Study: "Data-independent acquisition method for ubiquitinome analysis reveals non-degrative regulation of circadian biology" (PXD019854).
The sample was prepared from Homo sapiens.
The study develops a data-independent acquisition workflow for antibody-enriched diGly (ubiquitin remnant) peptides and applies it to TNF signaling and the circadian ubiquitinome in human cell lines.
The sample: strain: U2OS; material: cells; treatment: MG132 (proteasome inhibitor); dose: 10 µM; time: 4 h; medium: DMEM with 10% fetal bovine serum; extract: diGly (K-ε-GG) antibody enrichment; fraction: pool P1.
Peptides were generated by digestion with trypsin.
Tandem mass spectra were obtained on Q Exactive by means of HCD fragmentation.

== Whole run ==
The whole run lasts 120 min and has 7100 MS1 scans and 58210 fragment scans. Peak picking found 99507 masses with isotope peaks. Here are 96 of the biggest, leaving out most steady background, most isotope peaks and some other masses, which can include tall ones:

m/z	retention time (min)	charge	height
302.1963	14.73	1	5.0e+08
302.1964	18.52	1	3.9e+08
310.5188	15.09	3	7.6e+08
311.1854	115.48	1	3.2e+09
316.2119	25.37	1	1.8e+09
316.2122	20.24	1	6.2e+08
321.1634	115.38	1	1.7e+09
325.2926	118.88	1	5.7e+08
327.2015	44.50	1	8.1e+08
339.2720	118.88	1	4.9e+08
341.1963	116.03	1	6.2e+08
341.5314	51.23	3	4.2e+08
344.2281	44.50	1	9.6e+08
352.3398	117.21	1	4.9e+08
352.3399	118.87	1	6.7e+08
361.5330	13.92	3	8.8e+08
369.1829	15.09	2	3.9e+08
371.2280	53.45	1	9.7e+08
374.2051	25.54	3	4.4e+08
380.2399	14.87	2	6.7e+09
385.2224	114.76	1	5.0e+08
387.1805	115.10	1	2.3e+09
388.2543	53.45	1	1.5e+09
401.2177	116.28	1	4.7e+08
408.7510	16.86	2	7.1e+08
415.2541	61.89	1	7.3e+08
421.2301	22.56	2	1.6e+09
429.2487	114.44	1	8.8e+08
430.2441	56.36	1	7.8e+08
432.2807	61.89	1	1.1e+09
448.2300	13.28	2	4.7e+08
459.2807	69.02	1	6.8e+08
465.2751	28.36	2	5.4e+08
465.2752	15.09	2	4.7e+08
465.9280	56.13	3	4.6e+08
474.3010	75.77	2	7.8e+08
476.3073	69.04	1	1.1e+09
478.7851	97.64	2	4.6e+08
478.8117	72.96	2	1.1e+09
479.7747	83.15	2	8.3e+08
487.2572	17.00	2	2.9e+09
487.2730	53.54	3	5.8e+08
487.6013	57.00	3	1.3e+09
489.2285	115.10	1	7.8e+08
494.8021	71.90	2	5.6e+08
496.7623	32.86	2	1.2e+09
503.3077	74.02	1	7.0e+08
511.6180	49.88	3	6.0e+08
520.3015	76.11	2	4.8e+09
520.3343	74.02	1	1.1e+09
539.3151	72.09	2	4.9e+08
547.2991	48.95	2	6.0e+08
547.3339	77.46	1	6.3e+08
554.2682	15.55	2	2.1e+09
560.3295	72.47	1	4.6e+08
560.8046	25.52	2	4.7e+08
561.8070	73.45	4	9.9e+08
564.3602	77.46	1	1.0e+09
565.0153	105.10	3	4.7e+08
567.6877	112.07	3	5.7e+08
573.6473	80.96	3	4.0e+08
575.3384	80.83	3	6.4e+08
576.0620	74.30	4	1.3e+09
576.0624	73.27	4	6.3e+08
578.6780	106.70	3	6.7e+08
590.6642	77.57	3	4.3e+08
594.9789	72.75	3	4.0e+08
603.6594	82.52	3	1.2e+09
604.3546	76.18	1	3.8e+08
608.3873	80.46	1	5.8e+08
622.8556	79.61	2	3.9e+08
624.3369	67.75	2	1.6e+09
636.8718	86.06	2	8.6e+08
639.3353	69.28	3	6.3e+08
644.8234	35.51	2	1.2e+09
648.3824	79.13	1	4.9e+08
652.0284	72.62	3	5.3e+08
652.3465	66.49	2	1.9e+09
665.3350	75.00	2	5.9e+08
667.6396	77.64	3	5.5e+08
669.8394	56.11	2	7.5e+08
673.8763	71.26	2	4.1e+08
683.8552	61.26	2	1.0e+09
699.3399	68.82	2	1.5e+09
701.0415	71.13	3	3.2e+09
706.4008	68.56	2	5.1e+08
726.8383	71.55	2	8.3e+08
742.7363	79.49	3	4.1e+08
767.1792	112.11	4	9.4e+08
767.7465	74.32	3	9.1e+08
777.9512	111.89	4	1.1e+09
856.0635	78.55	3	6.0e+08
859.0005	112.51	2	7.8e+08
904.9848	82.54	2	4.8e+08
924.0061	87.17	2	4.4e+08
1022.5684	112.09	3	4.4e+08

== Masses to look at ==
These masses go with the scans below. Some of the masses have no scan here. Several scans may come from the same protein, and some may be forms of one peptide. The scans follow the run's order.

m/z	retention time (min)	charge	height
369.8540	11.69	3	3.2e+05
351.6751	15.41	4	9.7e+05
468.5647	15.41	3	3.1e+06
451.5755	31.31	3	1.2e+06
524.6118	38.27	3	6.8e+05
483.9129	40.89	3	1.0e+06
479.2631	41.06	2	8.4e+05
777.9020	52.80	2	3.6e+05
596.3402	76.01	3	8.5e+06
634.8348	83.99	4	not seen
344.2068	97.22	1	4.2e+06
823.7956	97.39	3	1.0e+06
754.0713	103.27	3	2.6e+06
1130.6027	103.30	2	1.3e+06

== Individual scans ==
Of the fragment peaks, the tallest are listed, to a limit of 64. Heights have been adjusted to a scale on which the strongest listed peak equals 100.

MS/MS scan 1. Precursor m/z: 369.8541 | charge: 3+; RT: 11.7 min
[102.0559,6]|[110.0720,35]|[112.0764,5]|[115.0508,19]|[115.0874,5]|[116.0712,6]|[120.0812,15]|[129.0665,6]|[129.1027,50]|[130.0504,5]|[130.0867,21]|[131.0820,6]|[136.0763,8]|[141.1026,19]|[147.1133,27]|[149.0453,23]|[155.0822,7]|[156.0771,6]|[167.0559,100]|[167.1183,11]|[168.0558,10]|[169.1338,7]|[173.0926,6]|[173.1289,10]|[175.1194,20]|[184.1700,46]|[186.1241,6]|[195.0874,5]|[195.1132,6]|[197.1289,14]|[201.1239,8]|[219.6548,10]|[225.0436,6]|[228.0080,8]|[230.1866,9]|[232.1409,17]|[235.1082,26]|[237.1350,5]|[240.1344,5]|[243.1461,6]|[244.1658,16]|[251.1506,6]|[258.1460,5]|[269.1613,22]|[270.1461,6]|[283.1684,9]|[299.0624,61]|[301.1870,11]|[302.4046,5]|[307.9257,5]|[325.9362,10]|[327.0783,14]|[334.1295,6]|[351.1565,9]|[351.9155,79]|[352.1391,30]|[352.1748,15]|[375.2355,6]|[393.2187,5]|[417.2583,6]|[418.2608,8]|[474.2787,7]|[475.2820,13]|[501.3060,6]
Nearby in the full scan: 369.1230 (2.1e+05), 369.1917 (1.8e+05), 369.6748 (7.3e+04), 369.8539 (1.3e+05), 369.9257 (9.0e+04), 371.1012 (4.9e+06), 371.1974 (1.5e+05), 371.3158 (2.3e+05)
Shortlist:
1) NTK(+114.04)ADAM(+15.99)VK (confidence 0.45)
Peak identities: y1-H2O (129.1027); y1 (147.1133); y1-NH3 (130.0867); y3 (393.2187)

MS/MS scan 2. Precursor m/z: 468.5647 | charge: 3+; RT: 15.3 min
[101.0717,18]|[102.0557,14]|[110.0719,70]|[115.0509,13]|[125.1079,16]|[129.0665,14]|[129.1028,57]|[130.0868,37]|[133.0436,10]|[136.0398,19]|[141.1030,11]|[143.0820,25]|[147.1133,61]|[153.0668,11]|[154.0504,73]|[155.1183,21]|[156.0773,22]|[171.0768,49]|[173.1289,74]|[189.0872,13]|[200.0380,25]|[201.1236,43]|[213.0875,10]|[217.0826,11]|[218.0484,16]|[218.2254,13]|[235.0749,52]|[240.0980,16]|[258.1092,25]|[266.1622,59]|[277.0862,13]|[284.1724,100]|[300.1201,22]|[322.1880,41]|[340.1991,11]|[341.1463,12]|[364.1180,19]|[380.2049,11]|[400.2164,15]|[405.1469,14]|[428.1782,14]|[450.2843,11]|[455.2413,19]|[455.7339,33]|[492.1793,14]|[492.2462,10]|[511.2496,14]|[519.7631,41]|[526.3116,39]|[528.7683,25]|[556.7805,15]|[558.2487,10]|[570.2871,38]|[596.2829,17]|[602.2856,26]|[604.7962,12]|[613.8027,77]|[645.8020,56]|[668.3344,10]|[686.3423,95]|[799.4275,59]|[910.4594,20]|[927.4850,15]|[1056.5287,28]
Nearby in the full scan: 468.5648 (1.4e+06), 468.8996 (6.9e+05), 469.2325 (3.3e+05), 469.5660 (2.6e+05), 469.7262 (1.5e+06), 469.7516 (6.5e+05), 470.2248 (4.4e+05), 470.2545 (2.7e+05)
Shortlist:
1) LSM(+15.99)EQIC(+57.02)K(+114.04)HK (confidence 0.99)
Peak identities: y2 (284.1724); y4 (686.3423); y9-CH4SO 2+ (613.8027); a2 (173.1289); imm H (110.0719); y1 (147.1133); y5 (799.4275); y2-H2O (266.1622); y1-H2O (129.1028); y9 2+ (645.8020); int SM(+15.99) (235.0749); b2 (201.1236); y7-H2O 2+ (519.7631); y3 (526.3116); y8-CH4SO 2+ (570.2871); y1-NH3 (130.0868); y6-NH3 2+ (455.7339); y7 (1056.5287); y8 2+ (602.2856); y7 2+ (528.7683); int EQ (258.1092); y6-NH3 (910.4594); int SM(+15.99)E (364.1180); imm Q (101.0717); int EQ-H2O (240.0980); y6 (927.4850); y5 2+ (400.2164); imm E (102.0557); int SM(+15.99)EQ (492.1793); int M(+15.99)EQ (405.1469); int M(+15.99)E (277.0862); int K(+114.04)H (380.2049); imm C(cam) (133.0436); y4-H2O (668.3344)

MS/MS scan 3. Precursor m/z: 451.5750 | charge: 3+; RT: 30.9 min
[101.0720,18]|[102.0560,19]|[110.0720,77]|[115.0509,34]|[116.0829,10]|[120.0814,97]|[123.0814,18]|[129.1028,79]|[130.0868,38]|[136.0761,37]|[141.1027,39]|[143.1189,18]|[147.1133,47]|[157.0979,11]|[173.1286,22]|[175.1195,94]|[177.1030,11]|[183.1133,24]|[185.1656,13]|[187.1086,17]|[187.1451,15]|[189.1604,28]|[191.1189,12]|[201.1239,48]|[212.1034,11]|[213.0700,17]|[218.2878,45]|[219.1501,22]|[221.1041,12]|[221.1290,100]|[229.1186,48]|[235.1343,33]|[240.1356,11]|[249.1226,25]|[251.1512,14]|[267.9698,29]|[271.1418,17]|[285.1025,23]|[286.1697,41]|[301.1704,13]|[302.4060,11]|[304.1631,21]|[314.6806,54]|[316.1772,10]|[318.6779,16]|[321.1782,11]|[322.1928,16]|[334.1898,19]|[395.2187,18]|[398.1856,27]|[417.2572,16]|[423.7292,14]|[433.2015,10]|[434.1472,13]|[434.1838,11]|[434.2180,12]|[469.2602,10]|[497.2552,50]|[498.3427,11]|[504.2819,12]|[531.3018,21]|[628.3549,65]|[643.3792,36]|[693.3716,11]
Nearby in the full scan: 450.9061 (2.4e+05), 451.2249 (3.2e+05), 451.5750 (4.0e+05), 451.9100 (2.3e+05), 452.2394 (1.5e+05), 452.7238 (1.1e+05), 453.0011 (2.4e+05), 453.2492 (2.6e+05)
Shortlist:
1) HM(+15.99)LVLDPNK(+114.04)R (confidence 0.99)
Peak identities: y1 (175.1195); imm H (110.0720); y4 (628.3549); y4 2+ (314.6806); b4 (497.2552); b3 (398.1856); b2 (285.1025); y3 (531.3018); b3-CH4SO (334.1898); y2 (417.2572); b2-CH4SO (221.1041); a4 (469.2602)

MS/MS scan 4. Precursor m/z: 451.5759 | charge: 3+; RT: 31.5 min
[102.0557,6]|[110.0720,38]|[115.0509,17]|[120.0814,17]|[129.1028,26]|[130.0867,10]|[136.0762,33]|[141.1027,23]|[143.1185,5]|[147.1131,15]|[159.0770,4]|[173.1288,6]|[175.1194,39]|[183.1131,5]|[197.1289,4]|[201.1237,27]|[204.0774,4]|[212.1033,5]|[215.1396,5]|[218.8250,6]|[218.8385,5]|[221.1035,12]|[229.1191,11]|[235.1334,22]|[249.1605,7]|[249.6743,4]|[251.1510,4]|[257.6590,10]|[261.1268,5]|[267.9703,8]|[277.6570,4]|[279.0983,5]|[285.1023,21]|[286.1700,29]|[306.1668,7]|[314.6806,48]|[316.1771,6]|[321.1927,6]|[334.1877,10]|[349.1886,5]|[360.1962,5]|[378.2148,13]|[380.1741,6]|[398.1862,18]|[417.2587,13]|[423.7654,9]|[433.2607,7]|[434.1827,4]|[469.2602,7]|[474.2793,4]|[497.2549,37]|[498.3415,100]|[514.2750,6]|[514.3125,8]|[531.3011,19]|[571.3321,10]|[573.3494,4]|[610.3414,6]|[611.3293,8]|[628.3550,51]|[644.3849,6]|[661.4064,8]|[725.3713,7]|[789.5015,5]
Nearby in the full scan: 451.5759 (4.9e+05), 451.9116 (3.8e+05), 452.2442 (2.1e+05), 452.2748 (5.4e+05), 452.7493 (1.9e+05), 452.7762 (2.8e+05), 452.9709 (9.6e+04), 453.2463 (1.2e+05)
Same precursor as scan 3. Recurring here: scan 3's b2, b3, b4, y1, y2, y3, y4 and y4 2+.
Shortlist:
1) HM(+15.99)LVLDPNK(+114.04)R (confidence 0.99)
Peak identities: y4 (628.3550); y4 2+ (314.6806); y1 (175.1194); imm H (110.0720); b4 (497.2549); b2 (285.1023); y3 (531.3011); b3 (398.1862); y2 (417.2587); b2-CH4SO (221.1035); b3-CH4SO (334.1877); y4-NH3 (611.3293); a4 (469.2602); y4-NH3 2+ (306.1668); b6 (725.3713); b3-H2O (380.1741); b5 (610.3414); y3-NH3 (514.2750); int M(+15.99)LV (360.1962)

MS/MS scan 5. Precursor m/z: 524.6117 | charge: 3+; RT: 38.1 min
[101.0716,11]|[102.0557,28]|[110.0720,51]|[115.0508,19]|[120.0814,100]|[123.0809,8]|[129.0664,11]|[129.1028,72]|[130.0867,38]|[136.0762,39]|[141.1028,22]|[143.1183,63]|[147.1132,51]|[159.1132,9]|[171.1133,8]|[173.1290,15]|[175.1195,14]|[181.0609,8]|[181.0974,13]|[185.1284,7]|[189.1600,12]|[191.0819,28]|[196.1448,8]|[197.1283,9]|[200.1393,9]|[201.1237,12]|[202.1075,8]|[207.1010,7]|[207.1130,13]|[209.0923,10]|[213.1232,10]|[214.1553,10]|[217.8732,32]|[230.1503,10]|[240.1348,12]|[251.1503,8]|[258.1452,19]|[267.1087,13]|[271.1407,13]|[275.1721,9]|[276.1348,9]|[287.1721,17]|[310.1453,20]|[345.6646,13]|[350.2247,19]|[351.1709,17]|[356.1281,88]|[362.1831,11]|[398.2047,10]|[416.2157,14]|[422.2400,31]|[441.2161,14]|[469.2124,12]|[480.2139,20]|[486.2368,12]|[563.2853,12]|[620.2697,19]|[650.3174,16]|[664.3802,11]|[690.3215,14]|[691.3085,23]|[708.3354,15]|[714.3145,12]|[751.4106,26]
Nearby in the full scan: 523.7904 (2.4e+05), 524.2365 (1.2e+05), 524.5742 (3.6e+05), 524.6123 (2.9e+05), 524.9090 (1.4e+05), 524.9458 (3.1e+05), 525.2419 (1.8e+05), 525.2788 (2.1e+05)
Shortlist:
1) QIHEEALSK(+114.04)FQK (confidence 0.99)
Peak identities: imm F (120.0814); y1-H2O (129.1028); imm H (110.0720); y1 (147.1132); y1-NH3 (130.0867); y3 (422.2400); imm E (102.0557); y5 (751.4106); b6-NH3 (691.3085); b5-H2O 2+ (310.1453); b5-NH3 (620.2697); y2-NH3 (258.1452); b6 (708.3354); b6-H2O (690.3215); b6-H2O 2+ (345.6646); b3-NH3 (362.1831); a1 (101.0716); y4 (664.3802); a2 (214.1553); y2 (275.1721)

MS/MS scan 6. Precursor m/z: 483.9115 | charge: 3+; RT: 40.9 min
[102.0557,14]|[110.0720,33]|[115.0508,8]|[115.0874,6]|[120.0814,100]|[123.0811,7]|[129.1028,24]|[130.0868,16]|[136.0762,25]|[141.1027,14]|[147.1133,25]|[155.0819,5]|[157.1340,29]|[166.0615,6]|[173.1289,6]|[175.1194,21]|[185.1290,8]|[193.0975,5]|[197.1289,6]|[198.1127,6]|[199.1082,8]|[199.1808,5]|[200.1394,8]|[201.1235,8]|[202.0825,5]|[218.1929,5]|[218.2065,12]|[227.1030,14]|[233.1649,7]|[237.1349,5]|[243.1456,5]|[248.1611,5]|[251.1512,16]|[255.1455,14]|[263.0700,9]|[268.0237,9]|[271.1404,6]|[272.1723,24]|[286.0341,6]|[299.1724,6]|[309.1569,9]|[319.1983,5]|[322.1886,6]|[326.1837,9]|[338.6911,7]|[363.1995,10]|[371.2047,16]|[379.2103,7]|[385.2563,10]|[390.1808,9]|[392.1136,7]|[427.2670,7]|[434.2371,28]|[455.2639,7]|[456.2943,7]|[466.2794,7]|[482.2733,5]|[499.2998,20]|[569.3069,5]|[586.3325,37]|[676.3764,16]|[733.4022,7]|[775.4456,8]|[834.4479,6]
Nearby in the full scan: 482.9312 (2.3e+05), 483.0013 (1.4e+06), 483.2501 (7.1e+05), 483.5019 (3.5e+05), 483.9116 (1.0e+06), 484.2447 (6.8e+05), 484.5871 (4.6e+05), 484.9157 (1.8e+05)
Shortlist:
1) K(+114.04)M(+15.99)PETFSNLPR (confidence 0.99)
Peak identities: imm F (120.0814); y5 (586.3325); y2 (272.1723); y1 (175.1194); y4 (499.2998); y2-NH3 (255.1455); imm E (102.0557); y3 (385.2563); b2 (390.1808); b2-CH4SO (326.1837); y6 (733.4022); y7 (834.4479); y5-NH3 (569.3069); y4-NH3 (482.2733)

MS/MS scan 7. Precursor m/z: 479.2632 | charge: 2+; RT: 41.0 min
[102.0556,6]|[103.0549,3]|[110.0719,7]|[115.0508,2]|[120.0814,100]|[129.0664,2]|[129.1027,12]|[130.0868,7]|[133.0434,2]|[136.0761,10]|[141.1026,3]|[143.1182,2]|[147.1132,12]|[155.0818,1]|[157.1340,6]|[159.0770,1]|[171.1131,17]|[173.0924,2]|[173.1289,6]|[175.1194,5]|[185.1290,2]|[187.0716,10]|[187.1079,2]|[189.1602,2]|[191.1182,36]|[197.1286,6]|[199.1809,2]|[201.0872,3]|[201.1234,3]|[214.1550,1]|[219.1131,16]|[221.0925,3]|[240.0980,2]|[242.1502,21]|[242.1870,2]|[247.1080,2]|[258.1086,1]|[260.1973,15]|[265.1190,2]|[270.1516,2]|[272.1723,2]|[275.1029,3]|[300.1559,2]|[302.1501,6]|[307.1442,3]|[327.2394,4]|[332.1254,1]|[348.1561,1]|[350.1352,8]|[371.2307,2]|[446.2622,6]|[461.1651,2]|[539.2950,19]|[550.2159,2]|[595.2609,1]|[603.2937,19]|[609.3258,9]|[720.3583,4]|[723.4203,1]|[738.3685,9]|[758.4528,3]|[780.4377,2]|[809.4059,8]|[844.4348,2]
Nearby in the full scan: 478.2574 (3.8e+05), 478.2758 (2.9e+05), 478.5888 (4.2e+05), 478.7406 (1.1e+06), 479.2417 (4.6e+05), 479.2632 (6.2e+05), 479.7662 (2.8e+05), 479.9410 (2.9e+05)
Shortlist:
1) LGALPSM(+15.99)PR (confidence 0.99)
Peak identities: b3 (242.1502); y5-CH4SO (539.2950); y5 (603.2937); b2 (171.1131); y5 2+ (302.1501); y1 (175.1194); a2 (143.1182); y8-CH4SO (780.4377); y8 (844.4348); y5-CH4SO 2+ (270.1516); y2 (272.1723); a3 (214.1550); y7-CH4SO (723.4203)
Apparently also in the isolation window: FAEYGEIK, 2+, precursor 478.74. Ions: y1 (147.1132); b2 (219.1131); y2 (260.1973); b3 (348.1561); y4 (446.2622); y5 (609.3258); y6 (738.3685); y7 (809.4059)

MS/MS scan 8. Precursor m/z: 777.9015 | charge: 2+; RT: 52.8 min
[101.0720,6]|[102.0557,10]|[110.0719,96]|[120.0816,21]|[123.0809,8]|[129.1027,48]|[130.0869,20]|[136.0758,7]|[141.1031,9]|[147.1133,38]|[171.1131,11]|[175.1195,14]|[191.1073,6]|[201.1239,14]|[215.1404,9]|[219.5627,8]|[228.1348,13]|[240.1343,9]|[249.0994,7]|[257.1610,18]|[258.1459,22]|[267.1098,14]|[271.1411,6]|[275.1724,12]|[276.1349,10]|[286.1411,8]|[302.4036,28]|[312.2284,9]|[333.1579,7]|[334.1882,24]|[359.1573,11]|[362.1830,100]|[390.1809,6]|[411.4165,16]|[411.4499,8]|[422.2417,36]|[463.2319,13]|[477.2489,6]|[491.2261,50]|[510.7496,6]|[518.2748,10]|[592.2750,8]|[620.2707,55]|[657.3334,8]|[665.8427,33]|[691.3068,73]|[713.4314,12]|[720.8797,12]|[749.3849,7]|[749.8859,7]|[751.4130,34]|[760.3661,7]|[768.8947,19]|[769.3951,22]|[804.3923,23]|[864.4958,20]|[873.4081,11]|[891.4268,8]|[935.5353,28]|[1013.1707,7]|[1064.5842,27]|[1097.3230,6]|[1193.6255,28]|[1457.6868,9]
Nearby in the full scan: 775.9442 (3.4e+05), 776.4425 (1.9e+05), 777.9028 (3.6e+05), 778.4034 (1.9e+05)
Relative to scan 5, this peptide measures about 17.02 Da lighter. The peaks in common include that scan's y1, y2, y3 and y5. Moved by the same mass: scan 5's b6 to 691.3068.
Shortlist:
1) (-17.03)-QIHEEALSK(+114.04)FQK (confidence 0.99)
Peak identities: b3 (362.1830); imm H (110.0719); b6 (691.3068); b5 (620.2707); b4 (491.2261); y1-H2O (129.1027); y1 (147.1133); y3 (422.2417); y5 (751.4130); y10 2+ (665.8427); y7 (935.5353); y9 (1193.6255); y8 (1064.5842); a3 (334.1882); b7 (804.3923); y2-NH3 (258.1459); precursor-NH3 2+ (769.3951); imm F (120.0816); y1-NH3 (130.0869); y6 (864.4958); precursor-H2O 2+ (768.8947); y2-H2O (257.1610); int HE (267.1098); int LS (201.1239); a4 (463.2319); y2 (275.1724); b8-H2O (873.4081); int K(+114.04)FQ (518.2748); int FQ (276.1349); imm E (102.0557); b8 (891.4268); y10-NH3 2+ (657.3334); a5 (592.2750); int HE-H2O (249.0994); int SK(+114.04)F (477.2489); imm Q (101.0720)

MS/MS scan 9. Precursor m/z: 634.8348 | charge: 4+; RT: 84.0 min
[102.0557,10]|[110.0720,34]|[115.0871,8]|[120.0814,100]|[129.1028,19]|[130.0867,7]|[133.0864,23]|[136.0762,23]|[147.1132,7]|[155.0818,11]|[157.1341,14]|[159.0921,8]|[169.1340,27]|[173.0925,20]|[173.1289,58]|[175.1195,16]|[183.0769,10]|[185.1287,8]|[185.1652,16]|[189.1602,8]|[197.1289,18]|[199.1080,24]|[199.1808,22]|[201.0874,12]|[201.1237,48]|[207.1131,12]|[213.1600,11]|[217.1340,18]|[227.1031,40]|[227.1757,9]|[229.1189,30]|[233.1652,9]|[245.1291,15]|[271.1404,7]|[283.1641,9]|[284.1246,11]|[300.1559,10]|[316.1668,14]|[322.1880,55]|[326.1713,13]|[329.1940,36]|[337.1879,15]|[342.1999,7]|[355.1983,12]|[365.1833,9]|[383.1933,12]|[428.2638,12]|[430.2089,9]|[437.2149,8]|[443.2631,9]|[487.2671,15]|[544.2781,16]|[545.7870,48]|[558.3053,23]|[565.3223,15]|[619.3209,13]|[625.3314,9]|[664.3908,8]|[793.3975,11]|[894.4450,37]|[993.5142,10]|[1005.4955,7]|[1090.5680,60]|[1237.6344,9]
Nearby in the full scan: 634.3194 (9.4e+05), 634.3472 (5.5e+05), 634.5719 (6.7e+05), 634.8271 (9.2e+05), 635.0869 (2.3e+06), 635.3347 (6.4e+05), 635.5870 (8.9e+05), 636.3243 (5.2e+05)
Shortlist:
1) EATVK(+114.04)PFAIDIFPVTNK(+114.04)DFR (confidence 0.40)
Peak identities: imm F (120.0814); y8 (1090.5680); y2 (322.1880); y8 2+ (545.7870); y6 (894.4450); int K(+114.04)PFA (558.3053); a2 (173.0925); y1 (175.1195); int PFAID (544.2781); int K(+114.04)PF (487.2671); int PFA (316.1668); y9 2+ (619.3209); b2 (201.0874); b4-H2O (383.1933); b3-H2O (284.1246); y5 (793.3975); a1 (102.0557); y7 (993.5142); b2-H2O (183.0769); int AID (300.1559); int TVK(+114.04) (443.2631); y9 (1237.6344); b5-H2O (625.3314); y3 (437.2149)

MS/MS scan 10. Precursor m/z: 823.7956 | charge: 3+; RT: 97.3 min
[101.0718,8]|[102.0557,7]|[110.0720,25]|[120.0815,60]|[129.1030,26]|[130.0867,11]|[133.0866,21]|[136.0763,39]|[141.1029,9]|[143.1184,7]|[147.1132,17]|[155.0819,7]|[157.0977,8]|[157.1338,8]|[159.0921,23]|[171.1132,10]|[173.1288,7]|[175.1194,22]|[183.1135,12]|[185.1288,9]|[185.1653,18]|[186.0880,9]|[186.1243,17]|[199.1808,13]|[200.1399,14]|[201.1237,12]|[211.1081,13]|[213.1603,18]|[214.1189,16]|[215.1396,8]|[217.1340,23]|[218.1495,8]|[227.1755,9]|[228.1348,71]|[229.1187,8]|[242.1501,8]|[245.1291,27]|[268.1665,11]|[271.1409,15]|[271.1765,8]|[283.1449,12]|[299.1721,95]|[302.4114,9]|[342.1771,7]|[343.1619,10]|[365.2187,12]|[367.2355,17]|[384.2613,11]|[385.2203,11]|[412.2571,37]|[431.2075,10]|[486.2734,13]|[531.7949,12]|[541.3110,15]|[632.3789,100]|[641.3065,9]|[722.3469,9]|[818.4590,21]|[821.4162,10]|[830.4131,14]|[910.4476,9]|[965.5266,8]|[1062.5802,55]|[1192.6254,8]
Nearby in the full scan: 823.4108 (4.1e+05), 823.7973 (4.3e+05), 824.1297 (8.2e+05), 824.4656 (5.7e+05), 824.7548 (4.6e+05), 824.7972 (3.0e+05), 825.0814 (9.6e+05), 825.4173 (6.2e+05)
Shortlist:
1) INALIK(+114.04)AAGVNVEPFWPGLFAK (confidence 0.99)
Peak identities: y6 (632.3789); b3 (299.1721); b2 (228.1348); imm F (120.0815); y9 (1062.5802); b4 (412.2571); int PF (245.1291); y1-H2O (129.1030); imm W (159.0921); int PF-CO (217.1340); y7 (818.4590); y1 (147.1132); int VN-CO (186.1243); int VN (214.1189); int GVN (271.1409); a2 (200.1399); int LI-CO (199.1808); b2-NH3 (211.1081); int PGLFA (486.2734); y3 (365.2187); y2-NH3 (201.1237); y3 2+ (183.1135); y9 2+ (531.7949); y5 2+ (268.1665); y1-NH3 (130.0867); a4 (384.2613); int K(+114.04)AA (385.2203); int NVE (343.1619); int PFW (431.2075); int GL (171.1132); int AL (185.1288); int NA (186.0880); int LI (227.1755); y2 (218.1495); int VE (229.1187); a3 (271.1765); int AL-CO (157.1338); int GV (157.0977); y8 (965.5266); imm E (102.0557); int PG (155.0819); int GL-CO (143.1184); int AGVN (342.1771)

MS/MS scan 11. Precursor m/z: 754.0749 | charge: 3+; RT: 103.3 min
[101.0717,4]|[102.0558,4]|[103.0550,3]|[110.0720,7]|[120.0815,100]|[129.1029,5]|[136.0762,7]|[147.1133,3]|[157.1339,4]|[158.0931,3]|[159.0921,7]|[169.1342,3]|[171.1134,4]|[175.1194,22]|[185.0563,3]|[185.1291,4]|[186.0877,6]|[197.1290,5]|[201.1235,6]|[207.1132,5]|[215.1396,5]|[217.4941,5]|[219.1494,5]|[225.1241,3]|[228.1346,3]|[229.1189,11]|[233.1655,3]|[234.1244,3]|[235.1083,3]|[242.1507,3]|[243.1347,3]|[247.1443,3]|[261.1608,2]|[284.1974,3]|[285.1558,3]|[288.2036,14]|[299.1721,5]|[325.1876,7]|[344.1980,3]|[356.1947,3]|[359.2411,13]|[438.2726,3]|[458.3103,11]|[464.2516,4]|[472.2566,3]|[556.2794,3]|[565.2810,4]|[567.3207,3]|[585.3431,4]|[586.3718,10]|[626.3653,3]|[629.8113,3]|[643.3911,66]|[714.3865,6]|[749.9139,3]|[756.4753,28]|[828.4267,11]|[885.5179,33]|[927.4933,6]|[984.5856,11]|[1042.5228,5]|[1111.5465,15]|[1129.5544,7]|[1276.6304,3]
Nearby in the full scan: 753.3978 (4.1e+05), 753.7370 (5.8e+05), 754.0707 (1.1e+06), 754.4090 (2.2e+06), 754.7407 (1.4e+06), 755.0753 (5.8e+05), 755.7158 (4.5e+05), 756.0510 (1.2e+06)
Shortlist:
1) FPVQLENVDSFVELGQVALR (confidence 0.99)
Peak identities: imm F (120.0815); y6 (643.3911); y8 (885.5179); y7 (756.4753); y1 (175.1194); b10-H2O (1111.5465); y2 (288.2036); y3 (359.2411); y4 (458.3103); b7 (828.4267); int VE (229.1189); y9 (984.5856); y5 (586.3718); int PVQ (325.1876); b10 (1129.5544); int VE-CO (201.1235); int GQ (186.0877); b6 (714.3865); b8 (927.4933); int SF-CO (207.1132); b9 (1042.5228); int LGQ (299.1721); int LE-CO (215.1396); int FV-CO (219.1494); int PV (197.1290); int LG (171.1134); int AL-CO (157.1339); b5 (585.3431); imm E (102.0558); int AL (185.1291); imm Q (101.0717); b11 (1276.6304); int PV-CO (169.1342); int SF (235.1083); y6-NH3 (626.3653); int VAL (284.1974); int QL (242.1507); b4 (472.2566); int FV (247.1443); int PVQL (438.2726); b3 (344.1980); y1-NH3 (158.0931); int LE (243.1347); int LE-H2O (225.1241); int VQ (228.1346); int GQV (285.1558); int GQVA (356.1947)

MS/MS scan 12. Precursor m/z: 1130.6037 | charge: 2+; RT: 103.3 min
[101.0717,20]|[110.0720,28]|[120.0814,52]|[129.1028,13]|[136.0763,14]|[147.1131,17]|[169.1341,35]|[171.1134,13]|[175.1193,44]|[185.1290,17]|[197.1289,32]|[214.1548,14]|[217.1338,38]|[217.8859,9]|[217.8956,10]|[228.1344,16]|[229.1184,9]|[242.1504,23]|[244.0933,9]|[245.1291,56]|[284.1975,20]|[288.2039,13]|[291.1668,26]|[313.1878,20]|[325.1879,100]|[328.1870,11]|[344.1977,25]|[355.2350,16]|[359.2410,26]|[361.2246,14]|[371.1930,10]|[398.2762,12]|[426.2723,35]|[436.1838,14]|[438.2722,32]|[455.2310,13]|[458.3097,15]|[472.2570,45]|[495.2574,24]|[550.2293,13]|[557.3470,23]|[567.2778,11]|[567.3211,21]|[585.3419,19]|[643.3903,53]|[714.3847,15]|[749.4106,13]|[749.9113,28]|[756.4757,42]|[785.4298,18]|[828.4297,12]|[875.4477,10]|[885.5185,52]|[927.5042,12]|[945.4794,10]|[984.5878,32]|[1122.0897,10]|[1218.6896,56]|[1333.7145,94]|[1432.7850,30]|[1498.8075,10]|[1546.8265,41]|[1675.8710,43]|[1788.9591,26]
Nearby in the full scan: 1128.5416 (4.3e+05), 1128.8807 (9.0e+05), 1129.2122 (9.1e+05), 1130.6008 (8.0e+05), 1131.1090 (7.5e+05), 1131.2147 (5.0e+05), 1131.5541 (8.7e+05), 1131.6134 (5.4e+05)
Same neutral mass as scan 11, at another charge and at about the same time. The peaks in common include that scan's y1, y2, y3, y4, y6, y7, y8 and y9.
Shortlist:
1) FPVQLENVDSFVELGQVALR (confidence 0.99)
Peak identities: int PVQ (325.1879); y12 (1333.7145); b2 (245.1291); y11 (1218.6896); y6 (643.3903); imm F (120.0814); y8 (885.5185); b4 (472.2570); y1 (175.1193); y15 (1675.8710); y7 (756.4757); y14 (1546.8265); a2 (217.1338); int PV-CO (169.1341); int PVQL (438.2722); y9 (984.5878); int PV (197.1289); y13 (1432.7850); y3 (359.2410); y16 (1788.9591); b3 (344.1977); int QL (242.1504); a5 (557.3470); int VAL (284.1975); imm Q (101.0717); b5 (585.3419); int AL (185.1290); int VQ (228.1344); y4 (458.3097); b6 (714.3847); int QL-CO (214.1548); b4-NH3 (455.2310); int LG (171.1134); y2 (288.2039); b7 (828.4297); b8 (927.5042); precursor-NH3 2+ (1122.0897); int QLE (371.1930); int EN (244.0933); int VE (229.1184)

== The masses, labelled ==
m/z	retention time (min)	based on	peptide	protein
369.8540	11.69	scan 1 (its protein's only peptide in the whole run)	NTK(+114.04)ADAM(+15.99)VK (only a guess)	NIN, if the peptide is right (rests on one peptide)
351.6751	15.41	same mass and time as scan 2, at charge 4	LSM(+15.99)EQIC(+57.02)K(+114.04)HK	SIK3
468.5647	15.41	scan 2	LSM(+15.99)EQIC(+57.02)K(+114.04)HK	SIK3
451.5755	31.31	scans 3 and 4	HM(+15.99)LVLDPNK(+114.04)R	SIK3
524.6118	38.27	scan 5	QIHEEALSK(+114.04)FQK	PITRM1
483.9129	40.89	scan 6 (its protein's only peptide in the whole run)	K(+114.04)M(+15.99)PETFSNLPR	NDFIP1 (rests on one peptide)
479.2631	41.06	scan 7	LGALPSM(+15.99)PR	SIK3
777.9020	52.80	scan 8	(-17.03)-QIHEEALSK(+114.04)FQK	PITRM1
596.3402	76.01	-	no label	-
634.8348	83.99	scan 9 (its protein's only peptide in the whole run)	EATVK(+114.04)PFAIDIFPVTNK(+114.04)DFR (only a guess)	SUMF2, if the peptide is right (rests on one peptide)
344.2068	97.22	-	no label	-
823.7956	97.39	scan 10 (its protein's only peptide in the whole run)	INALIK(+114.04)AAGVNVEPFWPGLFAK	RPLP1 (rests on one peptide)
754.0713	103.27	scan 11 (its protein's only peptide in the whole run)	FPVQLENVDSFVELGQVALR	NCSTN (rests on one peptide)
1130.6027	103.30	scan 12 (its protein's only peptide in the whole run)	FPVQLENVDSFVELGQVALR	NCSTN (rests on one peptide)

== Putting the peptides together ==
- Scans 2, 3, 4 and 7: 3 peptides of Serine/threonine-protein kinase SIK3 (SIK3, Q9Y2K2). These scans cover residues 296-315 and 394-402 of its 1321 residues.